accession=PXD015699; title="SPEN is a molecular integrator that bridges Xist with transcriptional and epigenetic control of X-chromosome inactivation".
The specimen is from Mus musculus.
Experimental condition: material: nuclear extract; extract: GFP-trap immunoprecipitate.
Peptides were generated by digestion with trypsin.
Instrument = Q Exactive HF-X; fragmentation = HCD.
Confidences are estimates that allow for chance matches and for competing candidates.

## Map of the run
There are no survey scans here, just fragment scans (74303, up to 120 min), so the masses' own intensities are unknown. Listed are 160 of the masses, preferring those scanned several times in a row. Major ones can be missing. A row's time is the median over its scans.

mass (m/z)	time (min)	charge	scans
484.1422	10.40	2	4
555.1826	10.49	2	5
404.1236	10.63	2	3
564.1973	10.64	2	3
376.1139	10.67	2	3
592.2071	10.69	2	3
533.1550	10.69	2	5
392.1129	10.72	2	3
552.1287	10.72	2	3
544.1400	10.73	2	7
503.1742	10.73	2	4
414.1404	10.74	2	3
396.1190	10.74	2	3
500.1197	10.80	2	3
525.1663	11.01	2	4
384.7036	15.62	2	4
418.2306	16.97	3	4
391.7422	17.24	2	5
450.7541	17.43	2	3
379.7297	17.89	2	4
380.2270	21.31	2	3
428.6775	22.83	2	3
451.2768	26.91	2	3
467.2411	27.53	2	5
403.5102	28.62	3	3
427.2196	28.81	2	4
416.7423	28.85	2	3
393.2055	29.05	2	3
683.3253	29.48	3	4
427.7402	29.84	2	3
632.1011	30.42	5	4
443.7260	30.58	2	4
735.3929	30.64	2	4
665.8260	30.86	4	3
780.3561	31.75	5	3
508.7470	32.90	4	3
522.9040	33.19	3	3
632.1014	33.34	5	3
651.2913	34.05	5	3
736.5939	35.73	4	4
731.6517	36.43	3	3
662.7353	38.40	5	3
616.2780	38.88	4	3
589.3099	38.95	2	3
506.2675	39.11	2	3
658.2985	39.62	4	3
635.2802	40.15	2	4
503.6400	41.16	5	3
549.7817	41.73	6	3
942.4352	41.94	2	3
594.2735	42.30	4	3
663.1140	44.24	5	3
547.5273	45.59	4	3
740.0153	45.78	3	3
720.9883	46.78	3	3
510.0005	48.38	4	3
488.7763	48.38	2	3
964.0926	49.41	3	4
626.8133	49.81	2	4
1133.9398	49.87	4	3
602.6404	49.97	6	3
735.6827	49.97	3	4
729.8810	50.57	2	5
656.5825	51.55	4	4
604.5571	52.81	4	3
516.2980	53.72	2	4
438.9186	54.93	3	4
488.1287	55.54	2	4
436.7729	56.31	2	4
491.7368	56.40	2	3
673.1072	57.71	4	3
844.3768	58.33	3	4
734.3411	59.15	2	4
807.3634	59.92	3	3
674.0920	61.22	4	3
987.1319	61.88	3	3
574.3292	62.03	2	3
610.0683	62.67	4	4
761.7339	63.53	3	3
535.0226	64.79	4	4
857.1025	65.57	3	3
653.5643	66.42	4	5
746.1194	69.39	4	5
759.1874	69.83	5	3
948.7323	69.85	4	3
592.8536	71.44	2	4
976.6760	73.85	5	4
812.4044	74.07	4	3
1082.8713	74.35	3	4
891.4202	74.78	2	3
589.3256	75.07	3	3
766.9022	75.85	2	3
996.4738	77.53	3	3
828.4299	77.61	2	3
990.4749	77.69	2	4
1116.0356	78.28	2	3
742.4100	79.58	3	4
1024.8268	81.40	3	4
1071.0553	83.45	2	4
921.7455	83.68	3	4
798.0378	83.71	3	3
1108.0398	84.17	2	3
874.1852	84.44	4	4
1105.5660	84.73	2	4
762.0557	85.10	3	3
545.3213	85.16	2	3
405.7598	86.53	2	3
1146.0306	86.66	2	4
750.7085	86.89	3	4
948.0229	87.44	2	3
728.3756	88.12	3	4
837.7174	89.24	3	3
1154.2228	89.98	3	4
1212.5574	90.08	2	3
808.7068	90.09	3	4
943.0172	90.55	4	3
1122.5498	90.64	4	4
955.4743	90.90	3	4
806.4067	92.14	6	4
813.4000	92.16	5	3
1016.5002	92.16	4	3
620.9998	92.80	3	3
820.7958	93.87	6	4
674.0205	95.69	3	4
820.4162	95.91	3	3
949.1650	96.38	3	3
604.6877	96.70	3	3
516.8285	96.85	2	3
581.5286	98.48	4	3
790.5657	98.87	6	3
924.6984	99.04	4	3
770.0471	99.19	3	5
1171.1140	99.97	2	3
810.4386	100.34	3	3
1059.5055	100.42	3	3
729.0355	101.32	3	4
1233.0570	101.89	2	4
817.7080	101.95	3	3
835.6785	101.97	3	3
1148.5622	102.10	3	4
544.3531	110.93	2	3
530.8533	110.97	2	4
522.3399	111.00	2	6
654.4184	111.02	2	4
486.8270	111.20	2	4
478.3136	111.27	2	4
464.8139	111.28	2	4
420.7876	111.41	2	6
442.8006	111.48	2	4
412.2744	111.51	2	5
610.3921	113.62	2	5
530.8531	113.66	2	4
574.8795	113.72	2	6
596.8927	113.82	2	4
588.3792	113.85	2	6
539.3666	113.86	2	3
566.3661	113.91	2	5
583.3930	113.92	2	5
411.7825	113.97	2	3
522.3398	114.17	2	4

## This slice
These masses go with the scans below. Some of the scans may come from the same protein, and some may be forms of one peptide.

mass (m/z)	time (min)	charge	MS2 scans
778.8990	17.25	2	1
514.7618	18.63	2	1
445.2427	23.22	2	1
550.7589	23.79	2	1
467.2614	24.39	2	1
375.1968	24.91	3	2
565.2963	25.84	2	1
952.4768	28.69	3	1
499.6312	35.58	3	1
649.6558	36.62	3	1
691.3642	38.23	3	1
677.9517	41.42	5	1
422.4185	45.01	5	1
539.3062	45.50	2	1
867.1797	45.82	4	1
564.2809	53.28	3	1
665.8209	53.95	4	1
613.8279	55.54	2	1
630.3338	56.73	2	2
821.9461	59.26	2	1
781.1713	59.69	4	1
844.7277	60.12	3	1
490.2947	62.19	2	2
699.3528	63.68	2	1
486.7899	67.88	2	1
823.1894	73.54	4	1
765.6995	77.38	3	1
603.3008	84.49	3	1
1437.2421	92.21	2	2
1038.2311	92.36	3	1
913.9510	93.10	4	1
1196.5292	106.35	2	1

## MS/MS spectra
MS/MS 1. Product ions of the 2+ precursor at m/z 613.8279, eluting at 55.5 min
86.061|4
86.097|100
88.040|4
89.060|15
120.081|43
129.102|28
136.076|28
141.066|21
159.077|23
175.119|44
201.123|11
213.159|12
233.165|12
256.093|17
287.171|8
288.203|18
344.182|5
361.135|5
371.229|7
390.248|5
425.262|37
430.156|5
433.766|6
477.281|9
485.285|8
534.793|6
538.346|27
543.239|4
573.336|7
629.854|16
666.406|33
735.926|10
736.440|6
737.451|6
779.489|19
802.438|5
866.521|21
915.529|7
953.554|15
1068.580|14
Candidate: GTDSSLQIHLR
P(correct): 99%
From: Sal-like protein 4 (Sall4, Q8BX22)
Assigned peaks: 175.119 is y1 | 288.203 is y2 | 425.262 is y3 | 538.346 is y4 | 666.406 is y5 | 779.489 is y6 | 390.248 is y6^2 | 866.521 is y7 | 433.766 is y7^2 | 953.554 is y8 | 477.281 is y8^2 | 1068.580 is y9 | 534.793 is y9^2 | 159.077 is b2 | 361.135 is b4 | 141.066 is b2-H2O | 256.093 is b3-H2O | 430.156 is b5-H2O | 543.239 is b6-H2O | 201.123 is internal SL | 86.097 is immonium L/I | 88.040 is immonium D

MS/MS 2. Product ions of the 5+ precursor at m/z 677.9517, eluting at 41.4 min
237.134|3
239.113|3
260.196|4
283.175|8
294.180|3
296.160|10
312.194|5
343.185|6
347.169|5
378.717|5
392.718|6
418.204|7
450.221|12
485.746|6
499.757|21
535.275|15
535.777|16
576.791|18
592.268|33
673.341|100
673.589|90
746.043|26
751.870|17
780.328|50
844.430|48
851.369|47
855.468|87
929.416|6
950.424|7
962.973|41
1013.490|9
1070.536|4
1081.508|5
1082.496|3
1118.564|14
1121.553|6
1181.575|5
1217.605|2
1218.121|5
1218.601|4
Candidate: LRGTQEVAPPTPLTPTSHTANTSPRPVSGMER
P(correct): 90%
From: Casein kinase I isoform delta (Csnk1d, Q9DC28)
Assigned peaks: 751.870 is y14^2 | 962.973 is y18^2 | 1013.490 is y19^2 | 1118.564 is y21^2 | 746.043 is y21^3 | 1217.605 is y23^2 | 844.430 is y24^3 | 343.185 is b6^2 | 392.718 is b7^2 | 855.468 is b8 | 294.180 is internal TPL-H2O | 296.160 is internal PPT | 312.194 is internal TPL

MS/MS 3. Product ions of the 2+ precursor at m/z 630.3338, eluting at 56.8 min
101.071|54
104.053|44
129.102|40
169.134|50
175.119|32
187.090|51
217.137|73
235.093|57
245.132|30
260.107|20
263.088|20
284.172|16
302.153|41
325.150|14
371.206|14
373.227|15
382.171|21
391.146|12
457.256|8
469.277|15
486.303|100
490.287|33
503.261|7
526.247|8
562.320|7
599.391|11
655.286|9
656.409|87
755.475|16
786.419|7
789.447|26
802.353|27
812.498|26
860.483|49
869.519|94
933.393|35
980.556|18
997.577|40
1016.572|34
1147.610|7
Candidate: MMQGGVGIPTIR
P(correct): 99%
From: Casein kinase I isoform delta (Csnk1d, Q9DC28)
Assigned peaks: 175.119 is y1 | 486.303 is y4 | 599.391 is y5 | 656.409 is y6 | 755.475 is y7 | 812.498 is y8 | 869.519 is y9 | 997.577 is y10 | 263.088 is b2 | 391.146 is b3 | 469.277 is y4-NH3 | 980.556 is y10-NH3 | 490.287 is y10-H2O^2 | 235.093 is a2 | 260.107 is internal MQ | 101.071 is immonium Q | 104.053 is immonium M
Probably co-isolated: AGTVMFEYGMR/2 at m/z 631.29, with 526.247 is y4 | 655.286 is y5 | 802.353 is y6 | 933.393 is y7

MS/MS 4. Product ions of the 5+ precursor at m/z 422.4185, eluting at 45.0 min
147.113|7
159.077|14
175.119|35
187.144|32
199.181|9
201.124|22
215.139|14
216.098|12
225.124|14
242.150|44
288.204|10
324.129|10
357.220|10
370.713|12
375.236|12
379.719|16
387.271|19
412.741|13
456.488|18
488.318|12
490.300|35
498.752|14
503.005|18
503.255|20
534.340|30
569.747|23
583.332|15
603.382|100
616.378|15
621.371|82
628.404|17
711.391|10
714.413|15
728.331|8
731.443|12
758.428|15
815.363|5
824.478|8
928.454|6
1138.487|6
Candidate: VGEHNGGRDLDSLHSFVLR
P(correct): 90%
From: Thioredoxin domain-containing protein 5 (Txndc5, Q91W90)
Assigned peaks: 175.119 is y1 | 288.204 is y2 | 387.271 is y3 | 534.340 is y4 | 621.371 is y5 | 758.428 is y6 | 379.719 is y6^2 | 370.713 is y6-H2O^2 | 324.129 is internal GEH
Probably co-isolated: TNLLLQAHLSR/3 at m/z 422.58, with 216.098 is b2 | 375.236 is y3 | 583.332 is y5 | 711.391 is y6 | 824.478 is y7

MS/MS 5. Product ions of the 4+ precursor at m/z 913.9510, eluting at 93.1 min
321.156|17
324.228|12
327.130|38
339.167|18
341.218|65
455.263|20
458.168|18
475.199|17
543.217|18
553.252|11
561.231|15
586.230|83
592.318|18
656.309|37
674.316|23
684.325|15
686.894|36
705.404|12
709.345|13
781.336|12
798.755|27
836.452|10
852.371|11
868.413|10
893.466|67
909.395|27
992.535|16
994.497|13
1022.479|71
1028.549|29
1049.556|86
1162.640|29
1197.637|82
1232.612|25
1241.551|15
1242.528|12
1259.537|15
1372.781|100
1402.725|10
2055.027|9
Candidate: DLMGGSLPNDMQPGPSPESEAGLPLLGVGMIHNPPK
P(correct): 90%
From: Sal-like protein 4 (Sall4, Q8BX22)
Assigned peaks: 341.218 is y3 | 455.263 is y4 | 592.318 is y5 | 705.404 is y6 | 836.452 is y7 | 893.466 is y8 | 992.535 is y9 | 1049.556 is y10 | 1162.640 is y11 | 1372.781 is y13 | 686.894 is y13^2 | 1028.549 is y20^2 | 1197.637 is y24^2 | 798.755 is y24^3 | 561.231 is b6 | 674.316 is b7 | 1259.537 is b12 | 543.217 is b6-H2O | 656.309 is b7-H2O | 1242.528 is b12-NH3 | 324.228 is internal LPL | 327.130 is internal PND | 339.167 is internal PGPS | 458.168 is internal PNDM | 586.230 is internal PNDMQ

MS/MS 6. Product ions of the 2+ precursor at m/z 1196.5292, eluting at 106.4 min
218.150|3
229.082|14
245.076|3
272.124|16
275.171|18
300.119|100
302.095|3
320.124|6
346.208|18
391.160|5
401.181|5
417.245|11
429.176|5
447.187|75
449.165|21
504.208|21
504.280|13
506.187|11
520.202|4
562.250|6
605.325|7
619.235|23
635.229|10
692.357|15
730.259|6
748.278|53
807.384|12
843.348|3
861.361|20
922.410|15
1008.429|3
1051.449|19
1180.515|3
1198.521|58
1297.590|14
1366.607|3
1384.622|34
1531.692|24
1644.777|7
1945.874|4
Candidate: (ac)-ADAFGDELFSVFEDDSTSAAGAK
P(correct): 99%
From: Exosome RNA helicase MTR4 (Mtrex, Q9CZU3)
Assigned peaks: 218.150 is y2 | 275.171 is y3 | 346.208 is y4 | 417.245 is y5 | 504.280 is y6 | 605.325 is y7 | 692.357 is y8 | 807.384 is y9 | 922.410 is y10 | 1051.449 is y11 | 1198.521 is y12 | 1297.590 is y13 | 1384.622 is y14 | 1531.692 is y15 | 1644.777 is y16 | 1945.874 is y19 | 229.082 is b2 | 300.119 is b3 | 447.187 is b4 | 504.208 is b5 | 619.235 is b6 | 748.278 is b7 | 861.361 is b8 | 1008.429 is b9 | 1180.515 is y12-H2O | 1366.607 is y14-H2O | 429.176 is b4-H2O | 843.348 is b8-H2O | 272.124 is a3 | 245.076 is internal DE | 320.124 is internal FGD | 391.160 is internal DAFG | 449.165 is internal FGDE

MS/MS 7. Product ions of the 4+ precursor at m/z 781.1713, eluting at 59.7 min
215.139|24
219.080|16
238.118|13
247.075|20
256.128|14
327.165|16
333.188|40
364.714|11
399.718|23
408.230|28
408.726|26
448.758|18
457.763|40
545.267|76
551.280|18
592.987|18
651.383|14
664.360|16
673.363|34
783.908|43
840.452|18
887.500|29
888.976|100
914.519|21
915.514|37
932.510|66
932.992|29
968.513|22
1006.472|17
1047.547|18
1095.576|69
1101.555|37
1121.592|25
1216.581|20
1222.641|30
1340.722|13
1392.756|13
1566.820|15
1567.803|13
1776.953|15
Candidate: QAKLPHASVPSAASPLSSGLTSFTLKPDGTR
P(correct): 90%
From: Sal-like protein 4 (Sall4, Q8BX22)
Assigned peaks: 333.188 is y3 | 545.267 is y5 | 673.363 is y6 | 887.500 is y8 | 1121.592 is y10 | 1222.641 is y11 | 1392.756 is y13 | 1566.820 is y15 | 783.908 is y15^2 | 840.452 is y16^2 | 1776.953 is y17 | 888.976 is y17^2 | 592.987 is y17^3 | 1095.576 is y22^2 | 364.714 is b7-H2O^2 | 408.230 is b8-H2O^2 | 408.726 is b8-NH3^2 | 914.519 is b9-H2O | 915.514 is b9-NH3 | 457.763 is b9-H2O^2 | 664.360 is b14-H2O^2 | 215.139 is internal LT | 238.118 is internal PSA-H2O | 256.128 is internal PSA | 327.165 is internal PSAA

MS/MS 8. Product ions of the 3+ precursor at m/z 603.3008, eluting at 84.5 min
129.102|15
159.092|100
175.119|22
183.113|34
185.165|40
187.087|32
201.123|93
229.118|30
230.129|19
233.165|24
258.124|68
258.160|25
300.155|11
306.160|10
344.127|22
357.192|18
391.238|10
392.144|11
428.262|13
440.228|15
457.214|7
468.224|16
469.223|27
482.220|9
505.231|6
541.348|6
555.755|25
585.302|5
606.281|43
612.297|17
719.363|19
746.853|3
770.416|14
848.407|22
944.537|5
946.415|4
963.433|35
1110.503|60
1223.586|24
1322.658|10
Candidate: EVAWVIFDEIHYMR
P(correct): 99%
From: Exosome RNA helicase MTR4 (Mtrex, Q9CZU3)
Assigned peaks: 175.119 is y1 | 306.160 is y2 | 469.223 is y3 | 606.281 is y4 | 719.363 is y5 | 848.407 is y6 | 963.433 is y7 | 482.220 is y7^2 | 1110.503 is y8 | 555.755 is y8^2 | 1223.586 is y9 | 612.297 is y9^2 | 1322.658 is y10 | 229.118 is b2 | 300.155 is b3 | 585.302 is b5 | 946.415 is y7-NH3 | 468.224 is b4-H2O | 201.123 is a2 | 230.129 is internal AW-CO | 258.124 is internal AW | 357.192 is internal VAW | 392.144 is internal FDE | 505.231 is internal IFDE | 159.092 is immonium W

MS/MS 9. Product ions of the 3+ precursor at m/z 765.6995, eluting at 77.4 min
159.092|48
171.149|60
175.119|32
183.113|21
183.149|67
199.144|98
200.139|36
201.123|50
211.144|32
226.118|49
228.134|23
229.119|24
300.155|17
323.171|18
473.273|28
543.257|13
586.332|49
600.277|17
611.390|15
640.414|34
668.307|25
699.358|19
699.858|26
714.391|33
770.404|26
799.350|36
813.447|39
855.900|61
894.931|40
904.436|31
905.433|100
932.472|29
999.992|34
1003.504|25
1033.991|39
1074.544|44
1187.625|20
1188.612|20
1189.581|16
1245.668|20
Relative to scan 8, the neutral mass is about 487.20 Da heavier. The peaks in common include scan 8's b2, b3 and y1. Moved by the same mass, divided by the ion's charge: scan 8's y8^2 to 799.350 (y12^2 here), y9^2 to 855.900 (y13^2 here).
Candidate: EVAWVIFDEIHYMRDSER
P(correct): 90%
From: Exosome RNA helicase MTR4 (Mtrex, Q9CZU3)
Assigned peaks: 175.119 is y1 | 668.307 is y10^2 | 799.350 is y12^2 | 855.900 is y13^2 | 905.433 is y14^2 | 1033.991 is y16^2 | 229.119 is b2 | 300.155 is b3 | 201.123 is a2 | 543.257 is internal EIHY | 159.092 is immonium W

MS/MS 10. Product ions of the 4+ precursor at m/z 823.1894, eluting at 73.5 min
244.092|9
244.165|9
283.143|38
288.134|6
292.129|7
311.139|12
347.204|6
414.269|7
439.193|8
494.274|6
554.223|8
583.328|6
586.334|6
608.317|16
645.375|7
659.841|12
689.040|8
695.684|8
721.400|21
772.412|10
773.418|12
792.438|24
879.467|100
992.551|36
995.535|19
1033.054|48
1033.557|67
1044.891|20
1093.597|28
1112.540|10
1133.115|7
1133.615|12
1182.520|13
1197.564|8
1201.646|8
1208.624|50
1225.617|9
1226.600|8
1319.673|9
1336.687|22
Candidate: GTFGGNIIQHSIPAVELRQPFFPTHMGPIK
P(correct): 60%
From: Transcription initiation factor TFIID subunit 1 (Taf1, Q80UV9), if the peptide is right
Assigned peaks: 414.269 is y4 | 1033.054 is y18^2 | 689.040 is y18^3 | 1133.115 is y20^2 | 1201.646 is y21^2 | 995.535 is y27^3 | 1112.540 is b11 | 1225.617 is b12 | 288.134 is b3-H2O | 1208.624 is b12-NH3 | 1033.557 is y18^2+i | 1133.615 is y20^2+i
Probably co-isolated: FYQDTISALNFTAR/2 at m/z 823.91, with 311.139 is b2 | 347.204 is y3 | 494.274 is y4 | 554.223 is b4 | 608.317 is y5 | 721.400 is y6 | 792.438 is y7 | 879.467 is y8 | 992.551 is y9 | 1093.597 is y10 | 1336.687 is y12

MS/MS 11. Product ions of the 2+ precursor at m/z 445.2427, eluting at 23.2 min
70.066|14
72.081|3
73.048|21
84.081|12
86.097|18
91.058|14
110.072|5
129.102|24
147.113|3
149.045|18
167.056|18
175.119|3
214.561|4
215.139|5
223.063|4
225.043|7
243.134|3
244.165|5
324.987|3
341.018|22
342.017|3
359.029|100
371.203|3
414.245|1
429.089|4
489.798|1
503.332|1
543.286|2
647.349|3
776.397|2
Candidate: IEYIHSK
P(correct): 90%
From: Casein kinase I isoform delta (Csnk1d, Q9DC28) (or a close relative)
Assigned peaks: 147.113 is y1 | 371.203 is y3 | 647.349 is y5 | 776.397 is y6 | 243.134 is b2 | 129.102 is y1-H2O | 215.139 is a2 | 84.081 is immonium K-NH3 | 86.097 is immonium L/I | 110.072 is immonium H

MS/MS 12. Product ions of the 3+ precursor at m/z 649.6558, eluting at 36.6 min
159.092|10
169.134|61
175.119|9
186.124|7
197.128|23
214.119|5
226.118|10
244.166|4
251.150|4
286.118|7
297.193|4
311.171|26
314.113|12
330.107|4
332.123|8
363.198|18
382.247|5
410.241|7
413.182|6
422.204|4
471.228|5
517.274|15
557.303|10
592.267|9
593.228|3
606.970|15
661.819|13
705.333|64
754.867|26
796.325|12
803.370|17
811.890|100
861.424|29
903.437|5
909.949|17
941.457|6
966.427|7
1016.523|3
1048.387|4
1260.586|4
Candidate: GAPVNVSSSDLTGRQDTSR
P(correct): 99%
From: Casein kinase I isoform delta (Csnk1d, Q9DC28)
Assigned peaks: 175.119 is y1 | 363.198 is y3 | 517.274 is y9^2 | 661.819 is y12^2 | 705.333 is y13^2 | 754.867 is y14^2 | 811.890 is y15^2 | 861.424 is y16^2 | 909.949 is y17^2 | 606.970 is y17^3 | 226.118 is b3 | 803.370 is y15-NH3^2 | 422.204 is b5-NH3 | 169.134 is internal PV-CO | 186.124 is internal VN-CO | 197.128 is internal PV | 214.119 is internal VN | 311.171 is internal PVN | 410.241 is internal PVNV

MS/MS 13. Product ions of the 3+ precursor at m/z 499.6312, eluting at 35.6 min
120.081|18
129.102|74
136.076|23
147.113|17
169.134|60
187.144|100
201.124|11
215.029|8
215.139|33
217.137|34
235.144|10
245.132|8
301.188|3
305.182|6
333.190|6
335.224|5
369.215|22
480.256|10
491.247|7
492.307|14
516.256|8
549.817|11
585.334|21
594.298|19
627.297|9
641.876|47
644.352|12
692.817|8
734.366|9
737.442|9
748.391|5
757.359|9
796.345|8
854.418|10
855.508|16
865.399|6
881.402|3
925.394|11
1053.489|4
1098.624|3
Candidate: TLLADKGEIRVGPK
P(correct): 99%
From: Metastasis-associated protein MTA3 (Mta3, Q924K8)
Assigned peaks: 147.113 is y1 | 301.188 is y3 | 335.224 is y6^2 | 855.508 is y8 | 492.307 is y9^2 | 1098.624 is y10 | 549.817 is y10^2 | 585.334 is y11^2 | 641.876 is y12^2 | 215.139 is b2 | 129.102 is y1-H2O | 187.144 is a2
Probably co-isolated: DRPFKPYNFSAR/3 at m/z 499.92, with 333.190 is y3 | 480.256 is y4 | 516.256 is b4 | 594.298 is y5 | 644.352 is b5 | 757.359 is y6 | 854.418 is y7

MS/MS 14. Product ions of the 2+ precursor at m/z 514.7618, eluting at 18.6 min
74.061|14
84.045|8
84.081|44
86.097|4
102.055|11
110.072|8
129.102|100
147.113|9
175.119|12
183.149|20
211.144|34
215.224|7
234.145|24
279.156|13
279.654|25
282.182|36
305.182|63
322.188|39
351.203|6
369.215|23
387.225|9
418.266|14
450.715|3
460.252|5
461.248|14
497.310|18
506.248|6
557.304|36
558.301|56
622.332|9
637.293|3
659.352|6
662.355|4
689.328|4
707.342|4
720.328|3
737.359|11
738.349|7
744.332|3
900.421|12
Candidate: KYDGKDFR
P(correct): 90%
From: Exosome RNA helicase MTR4 (Mtrex, Q9CZU3)
Assigned peaks: 175.119 is y1 | 322.188 is y2 | 622.332 is y5 | 737.359 is y6 | 900.421 is y7 | 450.715 is y7^2 | 707.342 is b6 | 720.328 is y6-NH3 | 689.328 is b6-H2O | 506.248 is precursor-NH3^2 | 84.081 is immonium K-NH3

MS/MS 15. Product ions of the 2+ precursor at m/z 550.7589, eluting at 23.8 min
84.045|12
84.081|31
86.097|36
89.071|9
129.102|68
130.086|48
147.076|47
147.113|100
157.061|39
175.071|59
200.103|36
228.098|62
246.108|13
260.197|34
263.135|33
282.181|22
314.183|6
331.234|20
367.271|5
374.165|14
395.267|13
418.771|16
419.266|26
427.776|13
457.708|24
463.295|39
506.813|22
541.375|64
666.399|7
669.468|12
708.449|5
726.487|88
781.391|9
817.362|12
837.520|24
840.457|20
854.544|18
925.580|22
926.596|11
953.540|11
Candidate: not identified
Seems to contain ions of: SSAQGKPLALK/2 at m/z 550.33, with 147.113 is y1 | 175.071 is b2 | 246.108 is b3 | 260.197 is y2 | 331.234 is y3 | 374.165 is b4 | 541.375 is y5 | 669.468 is y6 | 726.487 is y7 | 840.457 is b9 | 854.544 is y8 | 925.580 is y9 | 953.540 is b10

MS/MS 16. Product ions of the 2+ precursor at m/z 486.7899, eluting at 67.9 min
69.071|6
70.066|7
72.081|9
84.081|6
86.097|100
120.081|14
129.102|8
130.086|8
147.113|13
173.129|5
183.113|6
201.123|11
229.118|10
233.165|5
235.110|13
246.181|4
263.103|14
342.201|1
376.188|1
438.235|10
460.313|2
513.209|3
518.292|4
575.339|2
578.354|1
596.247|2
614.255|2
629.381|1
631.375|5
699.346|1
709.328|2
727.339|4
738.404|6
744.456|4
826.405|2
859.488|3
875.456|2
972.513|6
Candidate: IDLGNLSIK
P(correct): 99%
From: Vomeronasal type-1 receptor (Vmn1r66, Q8K4I0)
Assigned peaks: 147.113 is y1 | 460.313 is y4 | 631.375 is y6 | 744.456 is y7 | 859.488 is y8 | 229.118 is b2 | 342.201 is b3 | 129.102 is y1-H2O | 130.086 is y1-NH3 | 201.123 is a2 | 84.081 is immonium K-NH3 | 86.097 is immonium L/I
Probably co-isolated: IDFLPHYDTLVK/3 at m/z 487.60, with 246.181 is y2 | 376.188 is b3 | 575.339 is y5 | 738.404 is y6 | 875.456 is y7 | 972.513 is y8

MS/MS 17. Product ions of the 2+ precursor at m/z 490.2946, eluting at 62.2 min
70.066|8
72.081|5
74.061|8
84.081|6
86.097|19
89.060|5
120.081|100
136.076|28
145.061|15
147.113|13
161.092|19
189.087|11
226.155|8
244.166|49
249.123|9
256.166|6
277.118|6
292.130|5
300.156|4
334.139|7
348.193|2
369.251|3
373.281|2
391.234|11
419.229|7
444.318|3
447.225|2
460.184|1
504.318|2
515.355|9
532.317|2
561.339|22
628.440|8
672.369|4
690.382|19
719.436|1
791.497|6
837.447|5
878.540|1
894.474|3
Candidate: TSYIAALLK
P(correct): 99%
From: 28S rRNA (cytosine-C(5))-methyltransferase (Nsun5, Q8K4F6)
Assigned peaks: 147.113 is y1 | 373.281 is y3 | 444.318 is y4 | 515.355 is y5 | 628.440 is y6 | 791.497 is y7 | 878.540 is y8 | 189.087 is b2 | 334.139 is b3-H2O | 447.225 is b4-H2O | 74.061 is a1 | 161.092 is a2 | 256.166 is internal IAA | 348.193 is internal YIA | 369.251 is internal IAAL | 419.229 is internal YIAA | 84.081 is immonium K-NH3 | 86.097 is immonium L/I | 136.076 is immonium Y
Probably co-isolated: SGFEGLFPK/2 at m/z 491.26, with 145.061 is b2 | 244.166 is y2 | 292.130 is b3 | 391.234 is y3 | 504.318 is y4 | 561.339 is y5 | 690.382 is y6 | 837.447 is y7 | 894.474 is y8

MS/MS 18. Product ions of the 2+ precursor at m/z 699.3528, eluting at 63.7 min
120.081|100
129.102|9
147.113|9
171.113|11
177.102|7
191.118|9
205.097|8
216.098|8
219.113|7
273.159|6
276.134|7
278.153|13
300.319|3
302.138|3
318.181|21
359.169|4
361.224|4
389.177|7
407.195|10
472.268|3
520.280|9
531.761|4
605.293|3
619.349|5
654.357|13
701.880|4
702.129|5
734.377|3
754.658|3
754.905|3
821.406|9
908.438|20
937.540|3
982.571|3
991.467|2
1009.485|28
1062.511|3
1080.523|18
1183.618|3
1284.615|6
Candidate: LGFATSSDVIEMK
P(correct): 99%
From: Exosome RNA helicase MTR4 (Mtrex, Q9CZU3)
Assigned peaks: 147.113 is y1 | 278.153 is y2 | 407.195 is y3 | 520.280 is y4 | 619.349 is y5 | 734.377 is y6 | 821.406 is y7 | 908.438 is y8 | 1009.485 is y9 | 1080.523 is y10 | 1284.615 is y12 | 171.113 is b2 | 318.181 is b3 | 129.102 is y1-H2O | 991.467 is y9-H2O | 1062.511 is y10-H2O | 531.761 is y10-H2O^2 | 605.293 is y11-H2O^2 | 177.102 is internal GF-CO | 191.118 is internal FA-CO | 205.097 is internal GF | 219.113 is internal FA | 276.134 is internal GFA | 120.081 is immonium F

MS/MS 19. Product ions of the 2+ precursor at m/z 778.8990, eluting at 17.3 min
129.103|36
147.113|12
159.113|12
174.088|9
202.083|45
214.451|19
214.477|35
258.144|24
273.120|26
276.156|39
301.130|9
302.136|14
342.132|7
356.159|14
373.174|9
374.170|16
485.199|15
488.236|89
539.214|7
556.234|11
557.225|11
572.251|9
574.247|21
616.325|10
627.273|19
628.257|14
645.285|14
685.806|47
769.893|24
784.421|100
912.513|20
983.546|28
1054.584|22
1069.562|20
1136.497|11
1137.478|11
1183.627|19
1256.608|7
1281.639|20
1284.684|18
Candidate: NSATEAAKPAKPDEK
P(correct): 99%
From: Exosome RNA helicase MTR4 (Mtrex, Q9CZU3)
Assigned peaks: 147.113 is y1 | 276.156 is y2 | 488.236 is y4 | 616.325 is y5 | 784.421 is y7 | 912.513 is y8 | 983.546 is y9 | 1054.584 is y10 | 1183.627 is y11 | 1284.684 is y12 | 202.083 is b2 | 273.120 is b3 | 374.170 is b4 | 574.247 is b6 | 645.285 is b7 | 1069.562 is b11 | 1281.639 is b13 | 129.103 is y1-H2O | 258.144 is y2-H2O | 373.174 is y3-H2O | 356.159 is b4-H2O | 485.199 is b5-H2O | 556.234 is b6-H2O | 557.225 is b6-NH3 | 627.273 is b7-H2O | 628.257 is b7-NH3 | 174.088 is a2 | 769.893 is precursor-H2O^2 | 302.136 is internal ATE | 342.132 is internal PDE

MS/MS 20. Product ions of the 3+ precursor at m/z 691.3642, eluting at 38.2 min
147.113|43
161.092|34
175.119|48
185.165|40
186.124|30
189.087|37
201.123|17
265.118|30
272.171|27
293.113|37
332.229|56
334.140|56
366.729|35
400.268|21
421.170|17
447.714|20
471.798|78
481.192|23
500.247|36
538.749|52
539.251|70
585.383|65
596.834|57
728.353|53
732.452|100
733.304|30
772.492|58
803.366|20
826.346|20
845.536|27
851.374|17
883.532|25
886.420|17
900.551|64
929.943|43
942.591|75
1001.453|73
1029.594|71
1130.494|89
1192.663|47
Candidate: RDLDVEGTDEPIFGKKPR
P(correct): 99%
From: Exosome RNA helicase MTR4 (Mtrex, Q9CZU3)
Assigned peaks: 175.119 is y1 | 272.171 is y2 | 400.268 is y3 | 585.383 is y5 | 732.452 is y6 | 366.729 is y6^2 | 845.536 is y7 | 942.591 is y8 | 471.798 is y8^2 | 500.247 is b4 | 728.353 is b6 | 886.420 is b8 | 1001.453 is b9 | 1130.494 is b10 | 186.124 is internal GK

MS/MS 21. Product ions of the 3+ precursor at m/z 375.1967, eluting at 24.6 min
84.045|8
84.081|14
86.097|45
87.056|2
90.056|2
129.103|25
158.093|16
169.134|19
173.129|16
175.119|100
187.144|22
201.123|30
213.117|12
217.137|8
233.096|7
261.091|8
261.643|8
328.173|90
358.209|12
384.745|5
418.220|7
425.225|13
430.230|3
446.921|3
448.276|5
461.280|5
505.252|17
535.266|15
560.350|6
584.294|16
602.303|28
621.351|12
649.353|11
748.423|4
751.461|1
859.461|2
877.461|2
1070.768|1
Candidate: NRGPPPSWGR
P(correct): 99%
From: Serine/arginine-rich splicing factor 3 (Srsf3, P84104)
Assigned peaks: 175.119 is y1 | 418.220 is y3 | 505.252 is y4 | 602.303 is y5 | 328.173 is b3 | 425.225 is b4 | 213.117 is b4^2 | 261.643 is b5^2 | 158.093 is y1-NH3 | 584.294 is y5-H2O | 87.056 is a1

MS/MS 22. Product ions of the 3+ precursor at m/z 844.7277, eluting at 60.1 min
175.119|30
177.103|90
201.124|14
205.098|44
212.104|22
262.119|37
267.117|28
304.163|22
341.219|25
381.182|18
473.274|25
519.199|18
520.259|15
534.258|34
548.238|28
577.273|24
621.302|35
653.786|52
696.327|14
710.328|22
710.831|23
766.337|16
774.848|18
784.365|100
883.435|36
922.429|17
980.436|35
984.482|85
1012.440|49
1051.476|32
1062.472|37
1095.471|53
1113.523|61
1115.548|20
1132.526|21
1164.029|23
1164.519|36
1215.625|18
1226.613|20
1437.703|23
Candidate: MYSHPLHNDPNLETVYTLCER
P(correct): 99%
From: Exosome RNA helicase MTR4 (Mtrex, Q9CZU3)
Assigned peaks: 175.119 is y1 | 304.163 is y2 | 520.259 is y4 | 621.302 is y5 | 784.365 is y6 | 883.435 is y7 | 984.482 is y8 | 1113.523 is y9 | 1226.613 is y10 | 1437.703 is y12 | 519.199 is b4 | 980.436 is b8 | 1095.471 is b9 | 548.238 is b9^2 | 653.786 is b11^2 | 710.328 is b12^2 | 774.848 is b13^2 | 766.337 is b13-NH3^2 | 267.117 is a2 | 201.124 is internal TV | 212.104 is internal PN | 577.273 is internal PLHND | 710.831 is b12^2+i

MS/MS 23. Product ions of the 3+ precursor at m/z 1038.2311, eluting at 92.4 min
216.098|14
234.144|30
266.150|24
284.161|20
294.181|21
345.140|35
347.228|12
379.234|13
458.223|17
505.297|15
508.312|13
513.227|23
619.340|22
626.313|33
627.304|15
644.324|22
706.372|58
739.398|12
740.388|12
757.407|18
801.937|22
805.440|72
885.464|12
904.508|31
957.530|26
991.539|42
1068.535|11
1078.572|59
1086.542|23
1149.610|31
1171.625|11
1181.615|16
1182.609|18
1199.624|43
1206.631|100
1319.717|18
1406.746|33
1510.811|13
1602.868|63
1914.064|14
Candidate: TNEISVIQSGGIPTLPVSLGASSVVSNGTISK
P(correct): 99%
From: Sal-like protein 4 (Sall4, Q8BX22)
Assigned peaks: 234.144 is y2 | 347.228 is y3 | 505.297 is y5 | 619.340 is y6 | 706.372 is y7 | 805.440 is y8 | 904.508 is y9 | 991.539 is y10 | 1078.572 is y11 | 1149.610 is y12 | 1206.631 is y13 | 1319.717 is y14 | 1406.746 is y15 | 1602.868 is y17 | 801.937 is y17^2 | 1914.064 is y20 | 957.530 is y20^2 | 216.098 is b2 | 345.140 is b3 | 458.223 is b4 | 644.324 is b6 | 757.407 is b7 | 885.464 is b8 | 1086.542 is b11 | 1199.624 is b12 | 1510.811 is b15 | 626.313 is b6-H2O | 739.398 is b7-H2O | 740.388 is b7-NH3 | 1068.535 is b11-H2O | 1181.615 is b12-H2O | 1182.609 is b12-NH3 | 1171.625 is a12 | 266.150 is internal PVS-H2O | 284.161 is internal PVS | 508.312 is internal PTLPV

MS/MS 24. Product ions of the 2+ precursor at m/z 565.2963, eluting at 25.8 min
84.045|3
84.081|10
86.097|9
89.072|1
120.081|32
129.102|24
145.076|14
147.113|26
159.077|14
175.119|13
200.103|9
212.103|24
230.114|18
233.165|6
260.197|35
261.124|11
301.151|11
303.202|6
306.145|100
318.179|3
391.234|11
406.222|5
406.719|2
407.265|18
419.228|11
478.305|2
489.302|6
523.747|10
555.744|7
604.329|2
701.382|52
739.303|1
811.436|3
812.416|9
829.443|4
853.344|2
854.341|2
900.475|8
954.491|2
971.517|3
Candidate: ASAAQPDSVGVK
P(correct): 99%
From: E3 ubiquitin/ISG15 ligase TRIM25 (Trim25, Q61510)
Assigned peaks: 147.113 is y1 | 303.202 is y3 | 489.302 is y5 | 604.329 is y6 | 701.382 is y7 | 829.443 is y8 | 900.475 is y9 | 971.517 is y10 | 159.077 is b2 | 230.114 is b3 | 301.151 is b4 | 129.102 is y1-H2O | 811.436 is y8-H2O | 812.416 is y8-NH3 | 406.222 is y8-H2O^2 | 954.491 is y10-NH3 | 212.103 is b3-H2O | 84.045 is immonium Q-NH3 | 84.081 is immonium K-NH3

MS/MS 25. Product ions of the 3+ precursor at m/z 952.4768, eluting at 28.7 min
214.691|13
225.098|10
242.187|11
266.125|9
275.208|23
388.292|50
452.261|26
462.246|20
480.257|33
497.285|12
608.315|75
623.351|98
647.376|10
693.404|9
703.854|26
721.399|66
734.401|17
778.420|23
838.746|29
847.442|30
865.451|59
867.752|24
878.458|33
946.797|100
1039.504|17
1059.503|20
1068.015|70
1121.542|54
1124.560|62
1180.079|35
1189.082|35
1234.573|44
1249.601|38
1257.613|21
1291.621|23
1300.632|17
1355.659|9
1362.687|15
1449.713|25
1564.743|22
Candidate: AALSHQLGSPSNKDSLQENGSSSGDLKK
P(correct): 99%
From: Sal-like protein 4 (Sall4, Q8BX22)
Assigned peaks: 275.208 is y2 | 388.292 is y3 | 647.376 is y6 | 734.401 is y7 | 878.458 is y9 | 1121.542 is y11 | 1249.601 is y12 | 1362.687 is y13 | 1449.713 is y14 | 1564.743 is y15 | 1039.504 is y20^2 | 1068.015 is y21^2 | 1124.560 is y22^2 | 1300.632 is y25^2 | 480.257 is b5 | 608.315 is b6 | 721.399 is b7 | 778.420 is b8 | 865.451 is b9 | 703.854 is b14^2 | 1234.573 is b25^2 | 1059.503 is y21-NH3^2 | 1180.079 is y23-NH3^2 | 1291.621 is y25-H2O^2 | 462.246 is b5-H2O | 847.442 is b9-H2O | 452.261 is a5 | 693.404 is a7 | 946.797 is precursor-NH3^3 | 225.098 is internal SH | 242.187 is internal LK | 266.125 is internal HQ

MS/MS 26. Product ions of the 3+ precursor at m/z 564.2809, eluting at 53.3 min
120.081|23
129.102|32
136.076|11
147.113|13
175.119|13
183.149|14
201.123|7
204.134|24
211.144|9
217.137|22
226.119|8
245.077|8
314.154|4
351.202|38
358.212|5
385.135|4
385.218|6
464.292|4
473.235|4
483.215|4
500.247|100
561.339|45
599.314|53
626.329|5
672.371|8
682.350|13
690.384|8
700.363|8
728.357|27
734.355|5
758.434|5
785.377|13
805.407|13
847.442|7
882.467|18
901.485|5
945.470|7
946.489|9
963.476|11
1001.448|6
Compared with scan 20, this peptide measures about 381.25 Da lighter. Recurring here: scan 20's b4, b6 and b9. Moved by the same mass: that scan's y5 to 204.134 (y2 here), y6 to 351.202 (y3 here), y8 to 561.339 (y5 here).
Candidate: RDLDVEGTDEPIFGK
P(correct): 99%
From: Exosome RNA helicase MTR4 (Mtrex, Q9CZU3)
Assigned peaks: 147.113 is y1 | 204.134 is y2 | 351.202 is y3 | 561.339 is y5 | 690.384 is y6 | 805.407 is y7 | 963.476 is y9 | 385.218 is b3 | 500.247 is b4 | 599.314 is b5 | 728.357 is b6 | 785.377 is b7 | 1001.448 is b9 | 129.102 is y1-H2O | 672.371 is y6-H2O | 945.470 is y9-H2O | 473.235 is y9-H2O^2 | 483.215 is b4-NH3 | 700.363 is a6 | 183.149 is internal PI-CO | 211.144 is internal PI | 245.077 is internal DE | 358.212 is internal PIF | 120.081 is immonium F

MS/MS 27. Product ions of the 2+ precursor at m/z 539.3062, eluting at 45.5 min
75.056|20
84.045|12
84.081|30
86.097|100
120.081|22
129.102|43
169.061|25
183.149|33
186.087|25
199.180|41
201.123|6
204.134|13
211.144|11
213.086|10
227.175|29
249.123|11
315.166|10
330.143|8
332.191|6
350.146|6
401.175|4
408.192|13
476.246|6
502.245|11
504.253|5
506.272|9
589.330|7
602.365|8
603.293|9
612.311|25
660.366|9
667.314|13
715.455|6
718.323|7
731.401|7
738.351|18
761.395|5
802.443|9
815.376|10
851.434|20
Candidate: LLLAYNSGAR
P(correct): 90%
From: Integrator complex subunit 4 (Ints4, Q8CIM8)
Assigned peaks: 504.253 is y5 | 667.314 is y6 | 738.351 is y7 | 851.434 is y8 | 227.175 is b2 | 199.180 is a2 | 86.097 is immonium L/I
Probably co-isolated: EFAAALTAER/2 at m/z 539.78, with 476.246 is y4 | 589.330 is y5 | 660.366 is y6 | 731.401 is y7 | 802.443 is y8

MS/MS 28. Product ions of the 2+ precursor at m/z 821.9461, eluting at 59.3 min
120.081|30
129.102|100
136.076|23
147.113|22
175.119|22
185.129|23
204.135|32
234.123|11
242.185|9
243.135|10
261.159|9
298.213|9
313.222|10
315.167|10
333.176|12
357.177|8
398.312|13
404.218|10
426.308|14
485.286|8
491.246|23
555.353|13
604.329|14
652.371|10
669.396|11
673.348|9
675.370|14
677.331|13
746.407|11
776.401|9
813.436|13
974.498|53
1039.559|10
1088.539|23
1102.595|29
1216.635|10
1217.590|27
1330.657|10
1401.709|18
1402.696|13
Candidate: KLAIENPMAALSAEGK
P(correct): 99%
From: Sal-like protein 4 (Sall4, Q8BX22)
Assigned peaks: 147.113 is y1 | 204.135 is y2 | 333.176 is y3 | 404.218 is y4 | 491.246 is y5 | 604.329 is y6 | 675.370 is y7 | 746.407 is y8 | 974.498 is y10 | 1088.539 is y11 | 1217.590 is y12 | 1330.657 is y13 | 1401.709 is y14 | 242.185 is b2 | 313.222 is b3 | 426.308 is b4 | 555.353 is b5 | 669.396 is b6 | 1039.559 is b10 | 129.102 is y1-H2O | 315.167 is y3-H2O | 652.371 is b6-NH3 | 398.312 is a4 | 813.436 is precursor-NH3^2 | 185.129 is internal LA | 243.135 is internal IE | 298.213 is internal LAI | 357.177 is internal IEN

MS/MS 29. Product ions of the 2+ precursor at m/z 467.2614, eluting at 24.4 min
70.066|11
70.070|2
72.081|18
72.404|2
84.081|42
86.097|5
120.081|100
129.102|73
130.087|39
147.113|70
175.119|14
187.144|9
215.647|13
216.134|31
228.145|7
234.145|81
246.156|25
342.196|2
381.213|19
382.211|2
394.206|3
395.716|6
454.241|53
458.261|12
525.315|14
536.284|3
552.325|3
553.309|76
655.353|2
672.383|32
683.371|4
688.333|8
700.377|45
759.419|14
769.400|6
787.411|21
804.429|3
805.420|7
Candidate: RAPEVFSK
P(correct): 99%
From: Sal-like protein 4 (Sall4, Q8BX22)
Assigned peaks: 147.113 is y1 | 234.145 is y2 | 381.213 is y3 | 228.145 is b2 | 454.241 is b4 | 553.309 is b5 | 700.377 is b6 | 787.411 is b7 | 394.206 is b7^2 | 129.102 is y1-H2O | 130.087 is y1-NH3 | 216.134 is y2-H2O | 536.284 is b5-NH3 | 769.400 is b7-H2O | 525.315 is a5 | 672.383 is a6 | 759.419 is a7 | 458.261 is precursor-H2O^2 | 70.066 is immonium P | 72.081 is immonium V | 84.081 is immonium K-NH3 | 120.081 is immonium F

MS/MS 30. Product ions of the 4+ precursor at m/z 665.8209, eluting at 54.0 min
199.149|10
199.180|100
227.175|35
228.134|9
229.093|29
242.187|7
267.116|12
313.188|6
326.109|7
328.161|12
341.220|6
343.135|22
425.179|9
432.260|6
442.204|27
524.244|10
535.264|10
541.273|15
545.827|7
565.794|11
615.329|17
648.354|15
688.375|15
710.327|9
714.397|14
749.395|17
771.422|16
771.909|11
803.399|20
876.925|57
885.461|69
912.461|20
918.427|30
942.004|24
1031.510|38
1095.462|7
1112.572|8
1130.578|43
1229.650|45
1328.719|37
Relative to scan 22, the neutral mass is about 128.09 Da heavier. The peaks in common include scan 22's b9 and b12^2. Shifted by that mass: that scan's y2 to 432.260 (y3 here), y4 to 648.354 (y5 here), y5 to 749.395 (y6 here), y6 to 912.461 (y7 here), y8 to 1112.572 (y9 here).
Candidate: MYSHPLHNDPNLETVYTLCERK
P(correct): 90%
From: Exosome RNA helicase MTR4 (Mtrex, Q9CZU3)
Assigned peaks: 432.260 is y3 | 535.264 is y4 | 648.354 is y5 | 749.395 is y6 | 912.461 is y7 | 1112.572 is y9 | 1095.462 is b9 | 710.327 is b12^2 | 267.116 is a2

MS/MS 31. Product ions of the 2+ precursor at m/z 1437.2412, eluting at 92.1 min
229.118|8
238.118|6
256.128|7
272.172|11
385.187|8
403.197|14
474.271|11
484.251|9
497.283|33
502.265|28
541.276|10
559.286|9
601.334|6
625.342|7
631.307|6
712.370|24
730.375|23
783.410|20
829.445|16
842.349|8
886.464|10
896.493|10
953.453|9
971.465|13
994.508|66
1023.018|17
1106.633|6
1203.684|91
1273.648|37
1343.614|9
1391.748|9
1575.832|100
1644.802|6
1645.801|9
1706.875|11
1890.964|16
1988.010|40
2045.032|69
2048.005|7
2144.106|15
Candidate: VEVPGTFVGPPSMPSGMPPLLASQPQPR
P(correct): 99%
From: Sal-like protein 4 (Sall4, Q8BX22)
Assigned peaks: 272.172 is y2 | 497.283 is y4 | 625.342 is y5 | 712.370 is y6 | 783.410 is y7 | 896.493 is y8 | 1106.633 is y10 | 1203.684 is y11 | 1391.748 is y13 | 1575.832 is y15 | 1706.875 is y16 | 1890.964 is y18 | 1988.010 is y19 | 994.508 is y19^2 | 2045.032 is y20 | 1023.018 is y20^2 | 2144.106 is y21 | 1273.648 is y25^2 | 229.118 is b2 | 730.375 is b7 | 829.445 is b8 | 886.464 is b9 | 238.118 is internal PGT-H2O | 256.128 is internal PGT | 403.197 is internal PGTF | 502.265 is internal PGTFV | 559.286 is internal PGTFVG

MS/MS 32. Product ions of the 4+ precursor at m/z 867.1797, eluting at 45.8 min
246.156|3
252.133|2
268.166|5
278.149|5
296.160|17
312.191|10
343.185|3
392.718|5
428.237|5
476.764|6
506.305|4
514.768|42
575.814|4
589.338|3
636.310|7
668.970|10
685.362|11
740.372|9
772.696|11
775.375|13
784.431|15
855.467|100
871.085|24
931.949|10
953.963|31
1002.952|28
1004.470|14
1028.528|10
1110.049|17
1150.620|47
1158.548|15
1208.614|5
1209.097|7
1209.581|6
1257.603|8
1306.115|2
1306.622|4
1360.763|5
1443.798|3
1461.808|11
Compared with scan 2, this peptide measures about 79.97 Da heavier. The peaks in common include that scan's b6^2, b7^2 and b8. Shifted by that mass, divided by the ion's charge: that scan's y18^2 to 1002.952, y21^2 to 1158.548, y21^3 to 772.696, y23^2 to 1257.603, y24^3 to 871.085.
Candidate: LRGTQEVAPPTPLTPTSHTANTS(ph)PRPVSGMER
P(correct): 85%
From: Casein kinase I isoform delta (Csnk1d, Q9DC28)
Assigned peaks: 775.375 is y7 | 1028.528 is y9 | 514.768 is y9^2 | 1002.952 is y18^2 | 668.970 is y18^3 | 1158.548 is y21^2 | 772.696 is y21^3 | 1257.603 is y23^2 | 1306.115 is y24^2 | 871.085 is y24^3 | 685.362 is b6 | 343.185 is b6^2 | 784.431 is b7 | 392.718 is b7^2 | 855.467 is b8 | 428.237 is b8^2 | 476.764 is b9^2 | 1150.620 is b11 | 575.814 is b11^2 | 1360.763 is b13 | 1461.808 is b14 | 953.963 is y18-H3PO4^2 | 1208.614 is y23-H3PO4^2 | 1443.798 is b14-H2O | 268.166 is internal VAP | 278.149 is internal PPT-H2O | 296.160 is internal PPT | 312.191 is internal TPL | 1306.622 is y24^2+i

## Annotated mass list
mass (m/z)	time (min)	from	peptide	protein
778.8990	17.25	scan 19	NSATEAAKPAKPDEK	Mtrex
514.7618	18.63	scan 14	KYDGKDFR	Mtrex
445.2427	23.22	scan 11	IEYIHSK	Csnk1d (or a close relative)
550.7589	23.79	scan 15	not assigned	-
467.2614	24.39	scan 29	RAPEVFSK	Sall4
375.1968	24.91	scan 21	NRGPPPSWGR	Srsf3
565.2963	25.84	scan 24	ASAAQPDSVGVK	Trim25
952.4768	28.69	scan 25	AALSHQLGSPSNKDSLQENGSSSGDLKK	Sall4
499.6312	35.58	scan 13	TLLADKGEIRVGPK	Mta3
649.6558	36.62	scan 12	GAPVNVSSSDLTGRQDTSR	Csnk1d
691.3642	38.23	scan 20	RDLDVEGTDEPIFGKKPR	Mtrex
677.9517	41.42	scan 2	LRGTQEVAPPTPLTPTSHTANTSPRPVSGMER	Csnk1d
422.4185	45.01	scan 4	VGEHNGGRDLDSLHSFVLR	Txndc5
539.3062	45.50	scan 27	LLLAYNSGAR	Ints4
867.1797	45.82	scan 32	LRGTQEVAPPTPLTPTSHTANTS(ph)PRPVSGMER	Csnk1d
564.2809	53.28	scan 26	RDLDVEGTDEPIFGK	Mtrex
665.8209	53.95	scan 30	MYSHPLHNDPNLETVYTLCERK	Mtrex
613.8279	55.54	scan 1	GTDSSLQIHLR	Sall4
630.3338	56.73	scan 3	MMQGGVGIPTIR	Csnk1d
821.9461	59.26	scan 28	KLAIENPMAALSAEGK	Sall4
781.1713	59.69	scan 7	QAKLPHASVPSAASPLSSGLTSFTLKPDGTR	Sall4
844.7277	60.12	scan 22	MYSHPLHNDPNLETVYTLCER	Mtrex
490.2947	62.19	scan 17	TSYIAALLK	Nsun5
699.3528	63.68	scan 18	LGFATSSDVIEMK	Mtrex
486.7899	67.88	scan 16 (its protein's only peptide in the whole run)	IDLGNLSIK	Vmn1r66 (rests on one peptide)
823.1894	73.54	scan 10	GTFGGNIIQHSIPAVELRQPFFPTHMGPIK (uncertain)	Taf1, if the peptide is right
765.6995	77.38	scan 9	EVAWVIFDEIHYMRDSER	Mtrex
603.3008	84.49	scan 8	EVAWVIFDEIHYMR	Mtrex
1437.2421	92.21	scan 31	VEVPGTFVGPPSMPSGMPPLLASQPQPR	Sall4
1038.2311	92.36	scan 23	TNEISVIQSGGIPTLPVSLGASSVVSNGTISK	Sall4
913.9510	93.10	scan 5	DLMGGSLPNDMQPGPSPESEAGLPLLGVGMIHNPPK	Sall4
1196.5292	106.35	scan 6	(ac)-ADAFGDELFSVFEDDSTSAAGAK	Mtrex

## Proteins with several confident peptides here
- Scans 1, 5, 7, 23, 25, 28, 29 and 31: 8 peptides of Sal-like protein 4 (Sall4, Q8BX22). These scans cover residues 114-141, 292-322, 397-407, 504-539, 847-874, 942-965 and 994-1025 of its 1067 residues.
- Scans 2, 3, 11, 12 and 32: 4 peptides of Casein kinase I isoform delta (Csnk1d, Q9DC28). These scans cover residues 58-69, 116-122, 334-365 and 376-394 of its 415 residues. 1 of the peptides could also come from a close relative.
- Scans 6, 8, 9, 14, 18, 19, 20, 22, 26 and 30: 10 peptides of Exosome RNA helicase MTR4 (Mtrex, Q9CZU3). These scans cover residues 2-24, 62-79, 243-260, 501-508, 707-721, 802-823 and 859-871 of its 1040 residues.